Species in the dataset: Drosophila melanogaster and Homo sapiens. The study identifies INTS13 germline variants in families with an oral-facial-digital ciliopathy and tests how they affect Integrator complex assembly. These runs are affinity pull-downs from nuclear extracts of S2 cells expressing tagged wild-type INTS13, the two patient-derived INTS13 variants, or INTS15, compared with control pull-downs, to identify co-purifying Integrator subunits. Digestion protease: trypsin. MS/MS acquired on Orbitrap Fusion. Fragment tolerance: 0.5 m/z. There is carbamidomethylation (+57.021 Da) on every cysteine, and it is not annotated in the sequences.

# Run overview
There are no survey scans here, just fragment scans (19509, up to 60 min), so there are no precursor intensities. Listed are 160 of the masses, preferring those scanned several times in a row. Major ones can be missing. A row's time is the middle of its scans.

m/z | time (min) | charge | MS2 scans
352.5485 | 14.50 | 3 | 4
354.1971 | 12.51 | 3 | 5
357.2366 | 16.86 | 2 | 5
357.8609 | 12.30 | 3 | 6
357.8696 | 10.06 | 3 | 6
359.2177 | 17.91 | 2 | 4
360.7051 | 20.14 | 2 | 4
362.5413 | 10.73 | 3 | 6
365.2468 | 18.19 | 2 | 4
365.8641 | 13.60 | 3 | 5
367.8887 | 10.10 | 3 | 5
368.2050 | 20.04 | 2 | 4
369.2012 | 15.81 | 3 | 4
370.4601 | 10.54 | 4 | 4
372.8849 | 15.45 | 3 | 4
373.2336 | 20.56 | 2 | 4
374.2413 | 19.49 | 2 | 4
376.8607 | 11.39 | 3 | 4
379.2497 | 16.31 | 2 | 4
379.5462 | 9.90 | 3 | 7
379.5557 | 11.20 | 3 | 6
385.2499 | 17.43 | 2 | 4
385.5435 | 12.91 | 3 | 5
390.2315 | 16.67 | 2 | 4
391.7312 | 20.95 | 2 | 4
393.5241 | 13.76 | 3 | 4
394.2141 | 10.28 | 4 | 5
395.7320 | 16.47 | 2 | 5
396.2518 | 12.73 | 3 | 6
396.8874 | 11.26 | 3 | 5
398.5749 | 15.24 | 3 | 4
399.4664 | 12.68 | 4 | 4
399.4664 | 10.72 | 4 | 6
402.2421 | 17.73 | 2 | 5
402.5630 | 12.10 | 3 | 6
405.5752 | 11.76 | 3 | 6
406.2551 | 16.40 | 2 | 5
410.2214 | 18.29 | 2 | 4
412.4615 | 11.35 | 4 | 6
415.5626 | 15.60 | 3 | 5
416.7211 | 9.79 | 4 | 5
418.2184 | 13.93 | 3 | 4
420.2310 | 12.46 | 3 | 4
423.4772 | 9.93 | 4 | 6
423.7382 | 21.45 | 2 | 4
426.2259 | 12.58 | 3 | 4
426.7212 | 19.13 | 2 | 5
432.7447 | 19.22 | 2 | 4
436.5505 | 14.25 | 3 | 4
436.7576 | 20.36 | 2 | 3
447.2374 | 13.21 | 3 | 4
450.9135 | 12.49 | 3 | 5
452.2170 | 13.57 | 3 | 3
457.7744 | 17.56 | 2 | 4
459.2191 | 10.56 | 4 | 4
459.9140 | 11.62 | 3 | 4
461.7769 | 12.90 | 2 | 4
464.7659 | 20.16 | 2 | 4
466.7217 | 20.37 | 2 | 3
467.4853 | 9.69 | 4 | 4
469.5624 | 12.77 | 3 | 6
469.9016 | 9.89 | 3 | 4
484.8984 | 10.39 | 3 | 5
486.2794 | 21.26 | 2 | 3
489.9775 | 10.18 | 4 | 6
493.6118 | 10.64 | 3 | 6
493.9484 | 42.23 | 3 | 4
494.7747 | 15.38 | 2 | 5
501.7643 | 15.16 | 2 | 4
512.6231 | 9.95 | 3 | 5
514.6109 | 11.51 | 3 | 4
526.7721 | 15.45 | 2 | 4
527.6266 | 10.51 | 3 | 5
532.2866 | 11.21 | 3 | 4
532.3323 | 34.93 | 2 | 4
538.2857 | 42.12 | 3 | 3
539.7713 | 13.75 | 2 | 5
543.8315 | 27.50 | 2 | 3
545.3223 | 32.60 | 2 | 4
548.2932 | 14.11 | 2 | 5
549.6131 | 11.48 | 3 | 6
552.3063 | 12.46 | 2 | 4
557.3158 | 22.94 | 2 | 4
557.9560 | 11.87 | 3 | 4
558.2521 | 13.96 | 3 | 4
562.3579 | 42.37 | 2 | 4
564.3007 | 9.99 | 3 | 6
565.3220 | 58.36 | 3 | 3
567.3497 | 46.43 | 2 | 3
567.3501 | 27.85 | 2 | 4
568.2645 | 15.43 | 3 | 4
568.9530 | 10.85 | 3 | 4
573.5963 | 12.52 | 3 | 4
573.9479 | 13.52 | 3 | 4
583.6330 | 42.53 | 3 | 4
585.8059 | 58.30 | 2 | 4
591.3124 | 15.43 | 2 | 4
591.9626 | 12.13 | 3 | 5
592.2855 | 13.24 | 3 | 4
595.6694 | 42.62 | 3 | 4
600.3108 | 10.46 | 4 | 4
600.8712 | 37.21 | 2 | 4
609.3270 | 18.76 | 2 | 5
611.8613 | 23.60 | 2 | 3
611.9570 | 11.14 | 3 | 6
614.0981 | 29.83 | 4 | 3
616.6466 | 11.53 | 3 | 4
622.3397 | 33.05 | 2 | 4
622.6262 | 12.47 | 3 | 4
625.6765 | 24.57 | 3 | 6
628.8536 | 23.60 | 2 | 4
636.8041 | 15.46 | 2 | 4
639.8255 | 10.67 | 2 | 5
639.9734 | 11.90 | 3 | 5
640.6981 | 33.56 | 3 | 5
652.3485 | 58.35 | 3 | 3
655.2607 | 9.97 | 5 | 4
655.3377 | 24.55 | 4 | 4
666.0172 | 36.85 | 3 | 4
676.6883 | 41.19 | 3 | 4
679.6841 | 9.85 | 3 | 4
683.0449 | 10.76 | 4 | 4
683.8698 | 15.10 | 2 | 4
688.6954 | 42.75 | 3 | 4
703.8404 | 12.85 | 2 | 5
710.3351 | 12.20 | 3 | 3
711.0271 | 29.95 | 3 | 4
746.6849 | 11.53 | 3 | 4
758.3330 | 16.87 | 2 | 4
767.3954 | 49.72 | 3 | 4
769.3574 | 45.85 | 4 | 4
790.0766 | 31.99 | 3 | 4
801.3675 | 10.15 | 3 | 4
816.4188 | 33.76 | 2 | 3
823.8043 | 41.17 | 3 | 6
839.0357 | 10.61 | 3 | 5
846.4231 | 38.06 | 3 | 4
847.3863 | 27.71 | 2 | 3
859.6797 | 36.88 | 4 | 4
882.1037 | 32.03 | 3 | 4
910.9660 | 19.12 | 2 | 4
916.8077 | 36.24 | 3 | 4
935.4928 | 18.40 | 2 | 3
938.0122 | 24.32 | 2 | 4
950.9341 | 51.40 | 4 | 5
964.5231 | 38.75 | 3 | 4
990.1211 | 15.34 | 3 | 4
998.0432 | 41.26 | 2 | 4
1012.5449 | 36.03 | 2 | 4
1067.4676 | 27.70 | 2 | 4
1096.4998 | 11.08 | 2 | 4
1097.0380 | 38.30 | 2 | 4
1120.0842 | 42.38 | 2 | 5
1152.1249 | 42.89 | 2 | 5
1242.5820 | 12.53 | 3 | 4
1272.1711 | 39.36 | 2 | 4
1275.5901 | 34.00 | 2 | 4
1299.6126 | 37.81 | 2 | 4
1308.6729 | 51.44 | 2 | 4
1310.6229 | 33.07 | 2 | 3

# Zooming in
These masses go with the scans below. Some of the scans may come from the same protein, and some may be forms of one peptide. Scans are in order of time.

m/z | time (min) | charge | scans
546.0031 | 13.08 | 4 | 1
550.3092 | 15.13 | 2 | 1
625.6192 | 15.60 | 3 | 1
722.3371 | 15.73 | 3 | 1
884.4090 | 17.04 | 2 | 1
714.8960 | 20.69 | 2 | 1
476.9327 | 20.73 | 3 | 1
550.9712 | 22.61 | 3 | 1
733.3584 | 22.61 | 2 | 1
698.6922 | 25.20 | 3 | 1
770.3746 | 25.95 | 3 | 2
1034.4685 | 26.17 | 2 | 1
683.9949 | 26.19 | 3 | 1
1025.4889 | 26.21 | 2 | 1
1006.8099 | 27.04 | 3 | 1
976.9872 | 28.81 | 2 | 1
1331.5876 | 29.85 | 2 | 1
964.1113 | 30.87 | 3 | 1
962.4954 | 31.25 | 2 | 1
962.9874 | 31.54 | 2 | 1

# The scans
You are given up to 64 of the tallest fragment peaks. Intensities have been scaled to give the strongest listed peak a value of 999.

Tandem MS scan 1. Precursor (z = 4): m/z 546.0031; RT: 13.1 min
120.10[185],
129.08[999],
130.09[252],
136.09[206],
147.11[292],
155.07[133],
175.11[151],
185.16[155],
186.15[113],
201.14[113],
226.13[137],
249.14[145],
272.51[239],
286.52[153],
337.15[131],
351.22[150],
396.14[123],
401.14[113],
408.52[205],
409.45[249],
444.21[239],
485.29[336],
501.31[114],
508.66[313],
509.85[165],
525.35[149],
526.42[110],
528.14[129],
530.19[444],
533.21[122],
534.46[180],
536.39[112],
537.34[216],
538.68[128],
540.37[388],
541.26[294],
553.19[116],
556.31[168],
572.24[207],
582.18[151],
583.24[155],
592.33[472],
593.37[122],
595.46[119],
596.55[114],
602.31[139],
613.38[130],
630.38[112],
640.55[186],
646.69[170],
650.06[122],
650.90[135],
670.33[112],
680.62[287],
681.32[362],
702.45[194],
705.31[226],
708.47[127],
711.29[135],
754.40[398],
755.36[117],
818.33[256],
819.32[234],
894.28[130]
Marked peaks: y1 +K at 147.11; y4 +PQI at 485.29; y5 +K at 613.38; b4 at 572.24; b5++ +E at 351.22; b7++ +DA at 444.21; b8++ +E at 508.66; b9++ +M[Oxidation] at 582.18; b10++ +E at 646.69; b11++ +E at 711.29; y1-H2O at 129.08; y9++ or y14+++ at 583.24; F immonium at 120.10; Y immonium at 136.09
Suggested sequence: YRDHEDAEM[Oxidation]EEFKPQIK (0.99)

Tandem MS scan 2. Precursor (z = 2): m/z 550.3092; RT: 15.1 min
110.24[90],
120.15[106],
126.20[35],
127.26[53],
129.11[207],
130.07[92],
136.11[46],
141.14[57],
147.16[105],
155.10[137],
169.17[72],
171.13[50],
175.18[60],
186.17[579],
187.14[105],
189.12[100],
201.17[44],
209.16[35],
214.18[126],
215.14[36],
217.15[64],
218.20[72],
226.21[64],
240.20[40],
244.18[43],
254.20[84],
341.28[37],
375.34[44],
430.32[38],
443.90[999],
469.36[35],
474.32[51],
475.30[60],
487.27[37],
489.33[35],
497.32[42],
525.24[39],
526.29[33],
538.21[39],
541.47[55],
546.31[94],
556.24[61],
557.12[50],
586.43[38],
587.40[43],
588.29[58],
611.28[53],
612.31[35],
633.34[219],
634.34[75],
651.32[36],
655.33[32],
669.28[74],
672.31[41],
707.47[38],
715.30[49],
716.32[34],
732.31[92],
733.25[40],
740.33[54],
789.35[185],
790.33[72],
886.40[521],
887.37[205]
Marked peaks: y1 +K at 147.16; y2 +A at 218.20; y5 +SAI at 489.33; y6 +G at 546.31; y7 +S at 633.34; y8 +V at 732.31; y9 +G at 789.35; y10 +P at 886.40; y10++ at 443.90; b2 +NV at 214.18; b7 at 611.28; y1-H2O at 129.11; y2-NH3 at 201.17; a2 at 186.17; y7 M+1 at 634.34; y8 M+1 at 733.25; y9 M+1 at 790.33; y10 M+1 at 887.37
Suggested sequence: NVPGVSGSAIAK (0.99)

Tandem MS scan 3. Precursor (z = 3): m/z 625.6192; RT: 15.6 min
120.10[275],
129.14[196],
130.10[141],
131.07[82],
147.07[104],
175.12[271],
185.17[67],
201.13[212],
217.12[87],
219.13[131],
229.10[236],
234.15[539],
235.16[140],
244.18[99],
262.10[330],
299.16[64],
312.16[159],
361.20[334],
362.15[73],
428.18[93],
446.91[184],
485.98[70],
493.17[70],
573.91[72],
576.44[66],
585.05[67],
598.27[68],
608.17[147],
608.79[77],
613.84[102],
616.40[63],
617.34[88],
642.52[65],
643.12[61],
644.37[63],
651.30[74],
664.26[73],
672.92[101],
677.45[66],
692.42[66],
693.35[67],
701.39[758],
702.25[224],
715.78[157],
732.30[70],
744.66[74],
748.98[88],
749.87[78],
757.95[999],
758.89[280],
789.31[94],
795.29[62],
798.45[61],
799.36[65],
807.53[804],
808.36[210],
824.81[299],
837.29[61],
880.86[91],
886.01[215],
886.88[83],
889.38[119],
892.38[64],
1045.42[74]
Marked peaks: y1 +R at 175.12; y2 +H at 312.16; y4++ +RE at 299.16; y6++ +EE at 428.18; y7++ +D at 485.98; y9++ +NM at 608.17; y10++ +E at 672.92; y11++ +G at 701.39; y12++ +I at 757.95; y13++ +V at 807.53; y14++ +F at 880.86; b2 +NF at 262.10; b3 +V at 361.20; y6-H2O at 837.29; y11-H2O++ at 692.42; y12-H2O++ at 748.98; y13-H2O++ at 798.45; b2-H2O at 244.18; a2 at 234.15; F immonium at 120.10; b3 M+1 at 362.15
Suggested sequence: NFVIGENMDEEREHR (0.99)

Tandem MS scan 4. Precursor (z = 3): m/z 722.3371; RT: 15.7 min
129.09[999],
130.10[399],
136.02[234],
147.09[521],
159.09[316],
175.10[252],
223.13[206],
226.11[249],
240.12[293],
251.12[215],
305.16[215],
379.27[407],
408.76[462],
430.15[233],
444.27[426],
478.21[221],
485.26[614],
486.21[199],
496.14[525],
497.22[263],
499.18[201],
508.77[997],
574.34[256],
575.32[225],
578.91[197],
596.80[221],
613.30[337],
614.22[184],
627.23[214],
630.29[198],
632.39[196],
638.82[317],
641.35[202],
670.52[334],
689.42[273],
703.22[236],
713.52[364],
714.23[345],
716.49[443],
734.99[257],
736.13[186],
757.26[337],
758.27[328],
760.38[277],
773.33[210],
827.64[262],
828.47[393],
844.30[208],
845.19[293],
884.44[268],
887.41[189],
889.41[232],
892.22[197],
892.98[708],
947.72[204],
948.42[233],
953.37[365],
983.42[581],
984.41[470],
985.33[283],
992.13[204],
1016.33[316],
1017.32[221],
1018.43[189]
Relative to scan 1, the neutral mass is about 15.99 Da lighter. The peaks in common include scan 1's b7++, b8++, y1, y4 and y5. Moved by the same mass, divided by the ion's charge: that scan's b9++ to 574.34, b10++ to 638.82, b11++ to 703.22.
Marked peaks: y1 +K at 147.09; y4 +PQI at 485.26; y5 +K at 613.30; y6 +F at 760.38; b6++ at 408.76; b7 +A at 887.41; b7++ at 444.27; b8 +E at 1016.33; b8++ at 508.77; b9++ +M at 574.34; b10++ +E at 638.82; b11++ +E at 703.22; b15++ at 953.37; y1-H2O at 129.09; y7 or b14++ at 889.41; prec-H2O+++ at 716.49; Y immonium at 136.02; y4 M+1 at 486.21; b8 M+1 at 1017.32
Suggested sequence: YRDHEDAEMEEFKPQIK (0.99)

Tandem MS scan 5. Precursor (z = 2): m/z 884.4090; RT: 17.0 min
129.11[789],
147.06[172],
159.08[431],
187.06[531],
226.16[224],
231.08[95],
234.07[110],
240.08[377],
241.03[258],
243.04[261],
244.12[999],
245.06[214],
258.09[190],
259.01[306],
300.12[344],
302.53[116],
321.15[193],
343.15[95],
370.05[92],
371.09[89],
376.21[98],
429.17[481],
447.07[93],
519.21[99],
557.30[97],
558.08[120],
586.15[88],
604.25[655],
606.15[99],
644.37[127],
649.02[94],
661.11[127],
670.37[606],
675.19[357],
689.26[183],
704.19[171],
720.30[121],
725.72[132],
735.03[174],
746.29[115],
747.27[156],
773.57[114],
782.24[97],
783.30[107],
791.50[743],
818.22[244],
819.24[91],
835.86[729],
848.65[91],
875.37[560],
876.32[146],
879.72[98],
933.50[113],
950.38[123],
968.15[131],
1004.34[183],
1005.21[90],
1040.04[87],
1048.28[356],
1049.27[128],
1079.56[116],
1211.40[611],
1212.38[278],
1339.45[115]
Marked peaks: y1 +K at 147.06; y2 +P at 244.12; y5 +EGQ at 558.08; y6 +M at 689.26; y7 +E at 818.22; y9 +DD at 1048.28; y10 +Y at 1211.40; y10++ at 606.15; y12++ +EK at 735.03; y13++ +L at 791.50; b2 +SV at 187.06; b3 +L at 300.12; b5 +EK at 557.30; b6 +Y at 720.30; b8 +DD at 950.38; b9 +E at 1079.56; y1-H2O at 129.11; y2-H2O at 226.16; a2 at 159.08; y4 or b4 at 429.17; y11++ or b11++ at 670.37; y11 or b11 at 1339.45; prec-H2O++ at 875.37; y7 M+1 at 819.24; y9 M+1 at 1049.27; y10 M+1 at 1212.38
Suggested sequence: SVLEKYDDEMEGQPK (0.99)

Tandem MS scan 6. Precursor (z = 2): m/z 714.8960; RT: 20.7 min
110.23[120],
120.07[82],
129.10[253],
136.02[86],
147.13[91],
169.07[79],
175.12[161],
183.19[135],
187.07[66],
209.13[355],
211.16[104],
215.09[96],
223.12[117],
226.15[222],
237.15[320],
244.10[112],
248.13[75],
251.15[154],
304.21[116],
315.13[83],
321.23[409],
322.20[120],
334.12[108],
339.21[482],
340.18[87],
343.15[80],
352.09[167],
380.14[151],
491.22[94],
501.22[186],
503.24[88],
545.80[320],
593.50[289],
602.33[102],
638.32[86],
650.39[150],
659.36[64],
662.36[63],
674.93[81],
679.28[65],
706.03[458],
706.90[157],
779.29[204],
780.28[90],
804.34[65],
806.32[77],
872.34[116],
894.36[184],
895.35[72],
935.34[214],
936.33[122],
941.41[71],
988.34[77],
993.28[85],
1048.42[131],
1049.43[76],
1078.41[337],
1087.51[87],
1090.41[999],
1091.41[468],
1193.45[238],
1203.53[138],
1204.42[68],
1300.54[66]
Marked peaks: y1 +R at 175.12; y4 +SIQ at 503.24; y6 +FE at 779.29; y7 +D at 894.36; y9 +PV at 1090.41; y9++ at 545.80; y10 +L at 1203.53; y10++ at 602.33; y11 +P at 1300.54; b2 +KP at 226.15; b3 +L at 339.21; b6 +PVD at 650.39; b2-NH3 at 209.13; b3-H2O at 321.23; prec-H2O++ at 706.03; F immonium at 120.07; y6 M+1 at 780.28; y7 M+1 at 895.35; y9 M+1 at 1091.41; y10 M+1 at 1204.42
Suggested sequence: KPLPVDFESIQR (0.99)

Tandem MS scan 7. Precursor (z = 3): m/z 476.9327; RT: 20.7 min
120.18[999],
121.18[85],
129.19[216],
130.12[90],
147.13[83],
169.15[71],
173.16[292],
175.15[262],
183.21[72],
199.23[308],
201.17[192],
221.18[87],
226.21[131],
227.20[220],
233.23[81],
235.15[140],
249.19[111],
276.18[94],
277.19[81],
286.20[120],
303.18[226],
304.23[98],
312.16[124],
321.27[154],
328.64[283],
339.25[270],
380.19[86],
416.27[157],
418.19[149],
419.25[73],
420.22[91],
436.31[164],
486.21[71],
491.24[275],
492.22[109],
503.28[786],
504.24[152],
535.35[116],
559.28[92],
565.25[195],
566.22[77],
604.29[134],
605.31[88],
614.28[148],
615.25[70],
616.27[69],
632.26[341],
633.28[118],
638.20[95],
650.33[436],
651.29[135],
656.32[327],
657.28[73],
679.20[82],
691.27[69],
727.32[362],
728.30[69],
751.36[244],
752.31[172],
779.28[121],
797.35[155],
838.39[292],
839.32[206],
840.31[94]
The same neutral mass as scan 6, at another charge and at about the same time. Shared peaks include scan 6's b2, b3, b6, y1 and y4.
Marked peaks: y1 +R at 175.15; y2 +Q at 303.18; y3 +I at 416.27; y4 +S at 503.28; y5 +E at 632.26; b2 +KP at 226.21; b3 +L at 339.25; b4 +P at 436.31; b5 +V at 535.35; b6 +D at 650.33; y2-NH3 at 286.20; y4-NH3 at 486.21; b3-H2O at 321.27; F immonium at 120.18; y4 M+1 at 504.24; y5 M+1 at 633.28; b6 M+1 at 651.29
Suggested sequence: KPLPVDFESIQR (0.99)

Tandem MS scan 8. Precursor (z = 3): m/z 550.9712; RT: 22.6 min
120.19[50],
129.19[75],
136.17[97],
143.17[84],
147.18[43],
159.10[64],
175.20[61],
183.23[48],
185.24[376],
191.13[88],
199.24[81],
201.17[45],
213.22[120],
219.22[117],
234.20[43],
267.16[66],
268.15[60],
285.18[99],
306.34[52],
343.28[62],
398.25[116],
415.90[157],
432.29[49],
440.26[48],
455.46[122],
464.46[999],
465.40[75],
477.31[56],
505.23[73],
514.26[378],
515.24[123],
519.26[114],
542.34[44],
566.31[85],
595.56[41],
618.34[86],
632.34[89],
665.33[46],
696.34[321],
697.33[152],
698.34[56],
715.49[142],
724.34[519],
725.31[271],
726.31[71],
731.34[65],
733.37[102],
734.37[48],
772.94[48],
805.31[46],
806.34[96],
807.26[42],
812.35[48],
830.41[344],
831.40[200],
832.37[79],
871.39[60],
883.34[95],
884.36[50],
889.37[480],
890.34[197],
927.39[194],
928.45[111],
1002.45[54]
Marked peaks: y1 +R at 175.20; y4 +GSL at 432.29; y5 +S at 519.26; y6 +L at 632.34; y7 +T at 733.37; y8 +P at 830.41; y8++ at 415.90; y9 +P at 927.39; y9++ at 464.46; b4 at 514.26; b6 +PL at 724.34; b9-NH3 at 1002.45; a6 at 696.34; b4 M+1 at 515.24; b6 M+1 at 725.31; y7 M+1 at 734.37; y8 M+1 at 831.40; y9 M+1 at 928.45
Suggested sequence: REPMPLPPTLSGSLR (0.99)

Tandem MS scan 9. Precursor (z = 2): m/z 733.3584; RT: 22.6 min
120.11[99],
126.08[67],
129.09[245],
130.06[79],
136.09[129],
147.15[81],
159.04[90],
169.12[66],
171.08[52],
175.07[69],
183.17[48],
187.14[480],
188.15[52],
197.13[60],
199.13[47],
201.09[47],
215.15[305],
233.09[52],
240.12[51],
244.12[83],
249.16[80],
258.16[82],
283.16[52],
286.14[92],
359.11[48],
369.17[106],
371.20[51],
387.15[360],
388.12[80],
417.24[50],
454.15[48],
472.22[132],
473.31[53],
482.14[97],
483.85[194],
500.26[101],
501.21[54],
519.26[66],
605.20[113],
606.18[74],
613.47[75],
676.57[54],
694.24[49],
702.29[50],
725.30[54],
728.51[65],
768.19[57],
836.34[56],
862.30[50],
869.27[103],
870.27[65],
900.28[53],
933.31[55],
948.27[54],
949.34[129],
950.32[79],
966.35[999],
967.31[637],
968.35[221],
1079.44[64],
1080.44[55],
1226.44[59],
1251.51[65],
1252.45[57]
Marked peaks: y1 +R at 175.07; y4 +AGN at 417.24; y6 +GM at 605.20; y8 +TY at 869.27; y9 +P at 966.35; y9++ at 483.85; y10 +I at 1079.44; y12 +GD at 1251.51; b2 +TL at 215.15; b4 +GD at 387.15; b5 +I at 500.26; y9-NH3 at 949.34; b2-H2O at 197.13; b4-H2O at 369.17; b5-H2O at 482.14; a2 at 187.14; a3 at 244.12; a4 at 359.11; a5 at 472.22; Y immonium at 136.09; b4 M+1 at 388.12; y8 M+1 at 870.27; y9-NH3 M+1 at 950.32; y9 M+1 at 967.31; y10 M+1 at 1080.44; y12 M+1 at 1252.45
Suggested sequence: TLGDIPTYGMAGNR (0.99)

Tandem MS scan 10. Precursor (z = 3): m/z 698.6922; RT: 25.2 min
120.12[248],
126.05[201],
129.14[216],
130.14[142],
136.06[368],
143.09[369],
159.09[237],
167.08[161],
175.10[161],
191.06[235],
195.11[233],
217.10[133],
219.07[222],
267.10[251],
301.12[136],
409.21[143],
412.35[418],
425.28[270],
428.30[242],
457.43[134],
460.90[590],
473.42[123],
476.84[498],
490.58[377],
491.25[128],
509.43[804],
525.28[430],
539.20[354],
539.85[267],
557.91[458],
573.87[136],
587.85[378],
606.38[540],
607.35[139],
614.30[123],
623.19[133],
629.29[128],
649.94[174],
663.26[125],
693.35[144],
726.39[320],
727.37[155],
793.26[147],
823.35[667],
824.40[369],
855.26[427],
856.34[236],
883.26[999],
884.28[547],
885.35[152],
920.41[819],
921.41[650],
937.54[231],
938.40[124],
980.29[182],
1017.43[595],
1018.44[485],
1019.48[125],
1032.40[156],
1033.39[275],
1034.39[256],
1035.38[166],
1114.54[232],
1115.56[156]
Marked peaks: y1 +R at 175.10; y5 at 629.29; y6 +P at 726.39; y7 +P at 823.35; y7++ at 412.35; y8 +P at 920.41; y8++ at 460.90; y9 +P at 1017.43; y9++ at 509.43; y10 +P at 1114.54; y10++ at 557.91; y11++ +P at 606.38; b5 at 623.19; b7 +PY at 883.26; b8 +P at 980.29; b8++ at 490.58; b9++ +P at 539.20; b10++ +P at 587.85; a2 or y4++ at 267.10; F immonium at 120.12; Y immonium at 136.06; y6 M+1 at 727.37; y7 M+1 at 824.40; b7 M+1 at 884.28; y9 M+1 at 1018.44; y10 M+1 at 1115.56
Suggested sequence: MYGRDPYPPPPPPPPFLR (0.99)

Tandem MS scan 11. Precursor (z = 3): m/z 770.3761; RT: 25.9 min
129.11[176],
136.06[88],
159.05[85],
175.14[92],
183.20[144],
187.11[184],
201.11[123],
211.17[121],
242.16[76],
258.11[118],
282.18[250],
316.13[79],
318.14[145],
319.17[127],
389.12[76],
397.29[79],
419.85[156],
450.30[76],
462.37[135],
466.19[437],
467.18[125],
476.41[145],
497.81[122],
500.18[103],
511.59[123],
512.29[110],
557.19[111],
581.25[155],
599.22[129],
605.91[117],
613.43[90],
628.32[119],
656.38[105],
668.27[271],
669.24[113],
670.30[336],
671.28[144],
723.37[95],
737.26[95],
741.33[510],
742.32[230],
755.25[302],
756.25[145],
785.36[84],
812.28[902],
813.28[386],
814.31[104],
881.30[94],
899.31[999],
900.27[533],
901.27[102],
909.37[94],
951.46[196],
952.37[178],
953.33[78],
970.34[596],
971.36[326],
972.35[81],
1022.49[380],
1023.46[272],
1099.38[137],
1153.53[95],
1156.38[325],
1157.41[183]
Marked peaks: y1 +R at 175.14; y4 +FGS at 466.19; y5 +D at 581.25; y6 +S at 668.27; y7 +S at 755.25; y8 +G at 812.28; y9 +S at 899.31; y9++ at 450.30; y10 +A at 970.34; y11 +E at 1099.38; y12 +G at 1156.38; b2 +LK at 242.16; b5 +AED at 557.19; b7 +LA at 741.33; b8++ +P at 419.85; b9 +L at 951.46; b9++ at 476.41; b10 +A at 1022.49; b11 +M at 1153.53; b12++ +G at 605.91; y7-H2O at 737.26; y9-H2O at 881.30; b7-H2O at 723.37; b6 or b13++ at 670.30; y4 M+1 at 467.18; y6 M+1 at 669.24; b7 M+1 at 742.32; y7 M+1 at 756.25; y8 M+1 at 813.28; y9 M+1 at 900.27; y10 M+1 at 971.36; b10 M+1 at 1023.46; y12 M+1 at 1157.41
Suggested sequence: LKAEDLAPLAMGEASGSSDFGSR (0.99)

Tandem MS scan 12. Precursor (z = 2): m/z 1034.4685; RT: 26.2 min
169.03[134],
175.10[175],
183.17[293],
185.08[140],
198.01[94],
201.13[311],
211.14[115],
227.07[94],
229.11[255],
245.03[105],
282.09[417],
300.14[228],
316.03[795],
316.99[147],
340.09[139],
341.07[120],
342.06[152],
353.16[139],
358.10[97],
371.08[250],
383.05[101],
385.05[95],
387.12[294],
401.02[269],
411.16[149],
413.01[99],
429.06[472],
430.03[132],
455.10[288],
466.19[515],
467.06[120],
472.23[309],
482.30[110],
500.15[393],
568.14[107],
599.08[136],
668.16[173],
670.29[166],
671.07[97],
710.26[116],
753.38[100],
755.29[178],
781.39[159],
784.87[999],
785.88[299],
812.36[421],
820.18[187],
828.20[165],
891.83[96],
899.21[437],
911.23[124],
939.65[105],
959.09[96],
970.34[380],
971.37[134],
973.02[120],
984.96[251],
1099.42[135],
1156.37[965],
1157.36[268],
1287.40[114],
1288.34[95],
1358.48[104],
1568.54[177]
Compared with scan 11, this peptide measures about 241.18 Da lighter. Recurring here: that scan's y4, y6, y7, y8, y9, y10, y11 and y12. Moved by the same mass: scan 11's b5 to 316.03 (b3 here), b7 to 500.15 (b5 here), b9 to 710.26 (b7 here), b10 to 781.39 (b8 here).
Marked peaks: y1 +R at 175.10; y4 +FGS at 466.19; y6 +SD at 668.16; y7 +S at 755.29; y8 +G at 812.36; y9 +S at 899.21; y10 +A at 970.34; y11 +E at 1099.42; y12 +G at 1156.37; y13 +M at 1287.40; y14 +A at 1358.48; y16 +PL at 1568.54; y16++ at 784.87; b2 +AE at 201.13; b3 +D at 316.03; b4 +L at 429.06; b5 +A at 500.15; b7 +PL at 710.26; b8 +A at 781.39; y2-NH3 at 245.03; b4-H2O at 411.16; b5-H2O at 482.30; a5 at 472.23; a8 at 753.38; b4 M+1 at 430.03; y4 M+1 at 467.06; y10 M+1 at 971.37; y12 M+1 at 1157.36; y13 M+1 at 1288.34
Suggested sequence: AEDLAPLAMGEASGSSDFGSR (0.99)

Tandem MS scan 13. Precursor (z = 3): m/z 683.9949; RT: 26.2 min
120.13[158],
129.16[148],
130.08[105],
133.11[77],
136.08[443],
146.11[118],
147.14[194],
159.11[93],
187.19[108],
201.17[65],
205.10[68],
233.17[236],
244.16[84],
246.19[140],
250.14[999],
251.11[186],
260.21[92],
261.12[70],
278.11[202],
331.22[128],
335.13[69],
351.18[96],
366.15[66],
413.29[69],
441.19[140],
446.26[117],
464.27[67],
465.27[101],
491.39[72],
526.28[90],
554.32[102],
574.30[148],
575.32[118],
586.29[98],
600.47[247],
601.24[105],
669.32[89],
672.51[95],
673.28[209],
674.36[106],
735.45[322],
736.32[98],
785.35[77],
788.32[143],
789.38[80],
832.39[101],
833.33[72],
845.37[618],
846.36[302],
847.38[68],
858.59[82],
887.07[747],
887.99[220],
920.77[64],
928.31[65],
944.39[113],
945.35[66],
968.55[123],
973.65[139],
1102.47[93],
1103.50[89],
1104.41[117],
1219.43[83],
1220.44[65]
Marked peaks: y1 +K at 147.14; y2 +I at 260.21; y3 +A at 331.22; y4 +D at 446.26; y5 +Q at 574.30; y6 +V at 673.28; y7 +D at 788.32; y8 +G at 845.37; y9 +V at 944.39; y10 +C at 1104.41; y11 +D at 1219.43; y13++ +HL at 735.45; y14++ +V at 785.35; y15++ +F at 858.59; y16++ +G at 887.07; y17++ +Y at 968.55; b2 +NY at 278.11; b3 +G at 335.13; y1-H2O at 129.16; a2 at 250.14; F immonium at 120.13; Y immonium at 136.08; y6 M+1 at 674.36; y7 M+1 at 789.38; y8 M+1 at 846.36; y9 M+1 at 945.35; y11 M+1 at 1220.44
Suggested sequence: NYGFVHLDCVGDVQDAIK (0.99)

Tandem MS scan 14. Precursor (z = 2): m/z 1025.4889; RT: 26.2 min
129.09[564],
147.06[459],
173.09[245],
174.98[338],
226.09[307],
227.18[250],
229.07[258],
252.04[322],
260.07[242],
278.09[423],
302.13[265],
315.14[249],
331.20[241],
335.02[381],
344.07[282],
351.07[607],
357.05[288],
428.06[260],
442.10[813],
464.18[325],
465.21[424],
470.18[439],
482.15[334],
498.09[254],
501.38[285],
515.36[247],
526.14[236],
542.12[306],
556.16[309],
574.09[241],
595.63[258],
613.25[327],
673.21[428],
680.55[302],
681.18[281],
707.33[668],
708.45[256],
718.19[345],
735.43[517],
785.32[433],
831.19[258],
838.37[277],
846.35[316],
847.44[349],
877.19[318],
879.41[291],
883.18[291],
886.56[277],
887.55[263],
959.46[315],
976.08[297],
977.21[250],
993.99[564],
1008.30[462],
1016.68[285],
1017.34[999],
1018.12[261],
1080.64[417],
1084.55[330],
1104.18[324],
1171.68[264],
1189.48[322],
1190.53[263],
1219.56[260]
The same neutral mass as scan 13, at another charge and at about the same time. Recurring here: that scan's y1, y2, y3, y5, y6, y11, y13++ and y14++.
Marked peaks: y1 +K at 147.06; y2 +I at 260.07; y3 +A at 331.20; y5 +QD at 574.09; y6 +V at 673.21; y11 at 1219.56; y13++ +HL at 735.43; y14++ +V at 785.32; b2 +NY at 278.09; b3 +G at 335.02; b4 +F at 482.15; b6 +VH at 718.19; b7 +L at 831.19; y1-H2O at 129.09; y4-H2O at 428.06; prec-H2O++ at 1016.68
Suggested sequence: NYGFVHLDCVGDVQDAIK (0.99)

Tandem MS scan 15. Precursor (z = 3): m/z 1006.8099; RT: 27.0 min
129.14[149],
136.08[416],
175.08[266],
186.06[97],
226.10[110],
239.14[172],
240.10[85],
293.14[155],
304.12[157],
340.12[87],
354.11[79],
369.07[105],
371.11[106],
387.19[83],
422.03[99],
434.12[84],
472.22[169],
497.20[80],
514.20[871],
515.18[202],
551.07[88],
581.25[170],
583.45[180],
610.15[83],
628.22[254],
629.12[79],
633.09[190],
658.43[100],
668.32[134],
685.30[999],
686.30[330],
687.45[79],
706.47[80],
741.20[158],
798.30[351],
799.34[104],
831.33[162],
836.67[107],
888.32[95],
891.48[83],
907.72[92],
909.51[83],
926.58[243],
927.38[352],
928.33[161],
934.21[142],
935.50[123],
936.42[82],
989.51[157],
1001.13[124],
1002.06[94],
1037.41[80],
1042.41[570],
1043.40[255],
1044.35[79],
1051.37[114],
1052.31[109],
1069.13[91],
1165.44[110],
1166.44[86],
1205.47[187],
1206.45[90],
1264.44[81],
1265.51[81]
Marked peaks: y1 +R at 175.08; y2 +E at 304.12; y4 +PI at 514.20; y5 +N at 628.22; y6 +G at 685.30; y7 +L at 798.30; y8 +E at 927.38; y9 +D at 1042.41; y10 +Y at 1205.47; b2++ +KQ at 129.14; b3 +N at 371.11; b3++ at 186.06; b5 +PL at 581.25; b6 +S at 668.32; b7 +Y at 831.33; b8 +G at 888.32; b9 +Y at 1051.37; b10 +N at 1165.44; b10++ at 583.45; b11 +V at 1264.44; y4-NH3 at 497.20; b2-H2O at 239.14; b3-NH3 at 354.11; b17-H2O++ at 1037.41; Y immonium at 136.08; y4 M+1 at 515.18; y5 M+1 at 629.12; y6 M+1 at 686.30; y7 M+1 at 799.34; y8 M+1 at 928.33; y9 M+1 at 1043.40; b10 M+1 at 1166.44; y10 M+1 at 1206.45; b11 M+1 at 1265.51
Suggested sequence: KQNPLSYGYNVYEEQYDELGNPIER (0.99)

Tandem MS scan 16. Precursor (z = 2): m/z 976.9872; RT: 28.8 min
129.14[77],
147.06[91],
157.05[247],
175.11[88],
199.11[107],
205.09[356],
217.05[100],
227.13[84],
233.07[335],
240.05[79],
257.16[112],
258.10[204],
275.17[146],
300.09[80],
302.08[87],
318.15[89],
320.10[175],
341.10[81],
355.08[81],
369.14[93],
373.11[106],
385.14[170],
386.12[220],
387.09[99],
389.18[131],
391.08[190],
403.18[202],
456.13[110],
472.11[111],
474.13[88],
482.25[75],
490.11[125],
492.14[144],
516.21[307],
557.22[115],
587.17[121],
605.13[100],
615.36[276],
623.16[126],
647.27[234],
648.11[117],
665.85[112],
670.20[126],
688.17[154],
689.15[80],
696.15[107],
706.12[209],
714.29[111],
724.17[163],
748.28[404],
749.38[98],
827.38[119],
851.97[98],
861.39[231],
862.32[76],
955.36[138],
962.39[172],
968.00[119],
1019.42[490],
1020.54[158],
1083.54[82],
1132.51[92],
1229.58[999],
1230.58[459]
Marked peaks: y1 +K at 147.06; y2 +Q at 275.17; y3 +Q at 403.18; y4 +L at 516.21; y5 +M at 647.27; y6 +T at 748.28; y7 +L at 861.39; y8 +T at 962.39; y9 +G at 1019.42; y10 +L at 1132.51; y11 +P at 1229.58; y11++ at 615.36; y12++ +T at 665.85; b2 +TM at 233.07; b3 +S at 320.10; b6 +STD at 623.16; b7 +T at 724.17; y1-H2O at 129.14; y2-H2O at 257.16; y2-NH3 at 258.10; y3-H2O at 385.14; y3-NH3 at 386.12; b3-H2O at 302.08; b5-H2O at 490.11; b6-H2O at 605.13; b7-H2O at 706.12; a2 at 205.09; a7 at 696.15; prec-H2O++ at 968.00; y5 M+1 at 648.11; y6 M+1 at 749.38; y7 M+1 at 862.32; y9 M+1 at 1020.54; y11 M+1 at 1230.58
Suggested sequence: TMSSTDTPLGTLTMLQQK (0.99)

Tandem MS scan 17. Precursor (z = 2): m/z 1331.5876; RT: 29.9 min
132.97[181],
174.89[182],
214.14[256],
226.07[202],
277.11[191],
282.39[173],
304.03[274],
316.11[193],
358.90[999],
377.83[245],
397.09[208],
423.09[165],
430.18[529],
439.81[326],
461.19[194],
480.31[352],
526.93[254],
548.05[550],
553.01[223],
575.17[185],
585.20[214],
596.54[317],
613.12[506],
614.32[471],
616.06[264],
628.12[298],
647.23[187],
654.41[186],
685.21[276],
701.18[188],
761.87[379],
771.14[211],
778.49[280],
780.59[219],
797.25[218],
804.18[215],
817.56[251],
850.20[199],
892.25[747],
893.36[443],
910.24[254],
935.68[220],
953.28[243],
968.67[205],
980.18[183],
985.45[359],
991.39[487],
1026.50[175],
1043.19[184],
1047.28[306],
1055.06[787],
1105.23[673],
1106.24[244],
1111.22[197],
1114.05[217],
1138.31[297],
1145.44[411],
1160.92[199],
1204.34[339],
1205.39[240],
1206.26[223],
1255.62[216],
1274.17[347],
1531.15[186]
Marked peaks: y1 +R at 174.89; y2 +E at 304.03; y4 +DE at 548.05; y5 +V at 647.23; y7 +NM at 892.25; y8 +V at 991.39; y9 +N at 1105.23; y10 +V at 1204.34; y22++ at 1274.17; b3 +DQD at 358.90; b6 +VLN at 685.21; b2-H2O at 226.07; b5-H2O at 553.01; b7-NH3 at 797.25; b10-H2O at 1111.22; y7 M+1 at 893.36; y9 M+1 at 1106.24; y10 M+1 at 1205.39
Suggested sequence: DQDVLNEEEGDTLVNVNMVDEER (0.99)

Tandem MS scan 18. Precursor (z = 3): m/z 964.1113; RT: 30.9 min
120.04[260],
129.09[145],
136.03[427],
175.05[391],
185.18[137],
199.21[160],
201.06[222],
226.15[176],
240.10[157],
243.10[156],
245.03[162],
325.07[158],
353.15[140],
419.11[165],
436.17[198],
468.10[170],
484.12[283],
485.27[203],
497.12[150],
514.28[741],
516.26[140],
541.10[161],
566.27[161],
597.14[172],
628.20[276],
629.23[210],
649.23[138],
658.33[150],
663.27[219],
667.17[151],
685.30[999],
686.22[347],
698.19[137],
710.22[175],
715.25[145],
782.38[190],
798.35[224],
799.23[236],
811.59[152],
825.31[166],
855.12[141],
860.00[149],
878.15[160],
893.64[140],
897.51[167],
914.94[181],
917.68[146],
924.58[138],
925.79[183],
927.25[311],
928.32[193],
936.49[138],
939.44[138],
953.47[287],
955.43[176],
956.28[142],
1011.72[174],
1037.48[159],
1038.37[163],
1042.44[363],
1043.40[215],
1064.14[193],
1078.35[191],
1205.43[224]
Compared with scan 15, the neutral mass is about 128.10 Da lighter. Shared peaks include that scan's y1, y4, y5, y6, y7, y9 and y10. Moved by the same mass: that scan's b3 to 243.10 (b2 here), b10 to 1037.48 (b9 here).
Marked peaks: y1 +R at 175.05; y4 +PIE at 514.28; y5 +N at 628.20; y6 +G at 685.30; y7 +L at 798.35; y9 +DE at 1042.44; y10 +Y at 1205.43; y14++ at 878.15; b2 +QN at 243.10; b9 at 1037.48; b12++ +VYE at 715.25; b4-NH3 at 436.17; y15++ or y8 at 927.25; Y immonium at 136.03; y6 M+1 at 686.22; y9 M+1 at 1043.40
Suggested sequence: QNPLSYGYNVYEEQYDELGNPIER (0.99)

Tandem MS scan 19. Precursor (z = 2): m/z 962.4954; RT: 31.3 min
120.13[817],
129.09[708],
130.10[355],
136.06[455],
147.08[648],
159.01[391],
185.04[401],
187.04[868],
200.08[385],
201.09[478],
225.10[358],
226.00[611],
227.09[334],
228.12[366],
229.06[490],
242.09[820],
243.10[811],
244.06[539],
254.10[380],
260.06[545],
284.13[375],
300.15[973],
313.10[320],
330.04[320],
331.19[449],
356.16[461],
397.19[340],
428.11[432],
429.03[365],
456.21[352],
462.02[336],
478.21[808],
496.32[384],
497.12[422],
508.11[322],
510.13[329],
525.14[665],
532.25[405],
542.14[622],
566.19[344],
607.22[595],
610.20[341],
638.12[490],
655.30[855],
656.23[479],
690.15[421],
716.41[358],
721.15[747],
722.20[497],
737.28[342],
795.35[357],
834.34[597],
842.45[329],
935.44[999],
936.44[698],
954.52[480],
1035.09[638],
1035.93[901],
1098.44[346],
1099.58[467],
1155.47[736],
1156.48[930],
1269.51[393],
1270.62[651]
Marked peaks: y1 +K at 147.08; y2 +I at 260.06; y3 +A at 331.19; y4 +F at 478.21; y5 +E at 607.22; y6 +N at 721.15; y7 +L at 834.34; y8 +T at 935.44; y9 +Y at 1098.44; y10 +G at 1155.47; y11 +N at 1269.51; b2 +DA at 187.04; b3 +I at 300.15; b4 +Q at 428.11; b5 +N at 542.14; b6 +L at 655.30; y2-H2O at 242.09; y3-H2O at 313.10; b5-NH3 at 525.14; a2 at 159.01; F immonium at 120.13; Y immonium at 136.06; b6 M+1 at 656.23; y8 M+1 at 936.44
Suggested sequence: DAIQNLNGYTLNEFAIK (0.99)

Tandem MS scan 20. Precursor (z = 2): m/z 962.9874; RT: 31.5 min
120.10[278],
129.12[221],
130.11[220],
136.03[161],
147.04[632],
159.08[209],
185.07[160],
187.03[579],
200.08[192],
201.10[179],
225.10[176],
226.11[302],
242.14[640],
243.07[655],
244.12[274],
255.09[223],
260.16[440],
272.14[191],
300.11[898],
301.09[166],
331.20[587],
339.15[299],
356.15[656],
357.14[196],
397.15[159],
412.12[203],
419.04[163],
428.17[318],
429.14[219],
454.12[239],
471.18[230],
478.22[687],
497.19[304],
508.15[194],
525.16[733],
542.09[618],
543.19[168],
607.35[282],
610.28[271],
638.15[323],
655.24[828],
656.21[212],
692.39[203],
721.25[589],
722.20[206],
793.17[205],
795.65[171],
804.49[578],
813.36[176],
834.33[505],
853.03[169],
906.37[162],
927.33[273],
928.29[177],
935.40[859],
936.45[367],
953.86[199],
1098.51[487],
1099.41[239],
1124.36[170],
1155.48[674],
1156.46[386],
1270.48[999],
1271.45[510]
Compared with scan 19, the neutral mass is about 0.98 Da heavier. The peaks in common include scan 19's y3, y4, y5, y6, y7, y8, y9 and y10.
Marked peaks: y1 +K at 147.04; y2 +I at 260.16; y3 +A at 331.20; y4 +F at 478.22; y5 +E at 607.35; y6 +N at 721.25; y7 +L at 834.33; y8 +T at 935.40; y9 +Y at 1098.51; y10 +G at 1155.48; y11 +N[Deamidated] at 1270.48; y12++ +L at 692.39; y14++ +QN at 813.36; b2 +DA at 187.03; b3 +I at 300.11; b4 +Q at 428.17; b5 +N at 542.09; b6 +L at 655.24; y1-H2O at 129.12; y2-H2O at 242.14; b5-NH3 at 525.16; b6-NH3 at 638.15; a2 at 159.08; a3 at 272.14; prec-H2O++ at 953.86; F immonium at 120.10; Y immonium at 136.03; b5 M+1 at 543.19; b6 M+1 at 656.21; y6 M+1 at 722.20; y8 M+1 at 936.45; y9 M+1 at 1099.41; y10 M+1 at 1156.46; y11 M+1 at 1271.45
Suggested sequence: DAIQNLN[Deamidated]GYTLNEFAIK (0.85)

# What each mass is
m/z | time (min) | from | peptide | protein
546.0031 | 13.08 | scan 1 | YRDHEDAEM[Oxidation]EEFKPQIK | LD23187p (Q95TU2)
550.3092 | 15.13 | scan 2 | NVPGVSGSAIAK | LD23187p (Q95TU2)
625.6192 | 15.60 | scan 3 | NFVIGENMDEEREHR | LD23187p (Q95TU2)
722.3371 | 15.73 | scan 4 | YRDHEDAEMEEFKPQIK | LD23187p (Q95TU2)
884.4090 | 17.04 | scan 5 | SVLEKYDDEMEGQPK | LD23187p (Q95TU2)
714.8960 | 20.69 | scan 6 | KPLPVDFESIQR | LD23187p (Q95TU2)
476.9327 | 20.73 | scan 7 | KPLPVDFESIQR | LD23187p (Q95TU2)
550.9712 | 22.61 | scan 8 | REPMPLPPTLSGSLR | lark
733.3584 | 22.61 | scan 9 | TLGDIPTYGMAGNR | LD23187p (Q95TU2)
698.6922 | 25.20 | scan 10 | MYGRDPYPPPPPPPPFLR | lark
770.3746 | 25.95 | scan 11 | LKAEDLAPLAMGEASGSSDFGSR | LD23187p (Q95TU2)
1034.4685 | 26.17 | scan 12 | AEDLAPLAMGEASGSSDFGSR | LD23187p (Q95TU2)
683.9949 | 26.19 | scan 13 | NYGFVHLDCVGDVQDAIK | lark
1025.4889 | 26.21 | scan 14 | NYGFVHLDCVGDVQDAIK | lark
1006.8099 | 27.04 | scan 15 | KQNPLSYGYNVYEEQYDELGNPIER | LD23187p (Q95TU2)
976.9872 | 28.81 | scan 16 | TMSSTDTPLGTLTMLQQK | LD23187p (Q95TU2)
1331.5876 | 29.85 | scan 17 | DQDVLNEEEGDTLVNVNMVDEER | LD23187p (Q95TU2)
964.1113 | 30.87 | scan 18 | QNPLSYGYNVYEEQYDELGNPIER | LD23187p (Q95TU2)
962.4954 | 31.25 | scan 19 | DAIQNLNGYTLNEFAIK | lark
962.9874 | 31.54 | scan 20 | DAIQNLN[Deamidated]GYTLNEFAIK | lark

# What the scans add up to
- Scans 1, 2, 3, 4, 5, 6, 7, 9, 11, 12, 15, 16, 17 and 18: 12 peptides of LD23187p (Dmel\CG6686, Q95TU2, Drosophila melanogaster). These scans cover residues 464-486, 495-534, 538-552, 604-626, 630-646, 673-684, 718-731, 923-940 and 957-968 of its 970 residues.
- Scans 8, 10, 13, 14, 19 and 20: 4 peptides of RNA-binding protein lark (lark, Q94901, Drosophila melanogaster). These scans cover residues 55-71, 120-137, 209-226 and 270-284 of its 352 residues.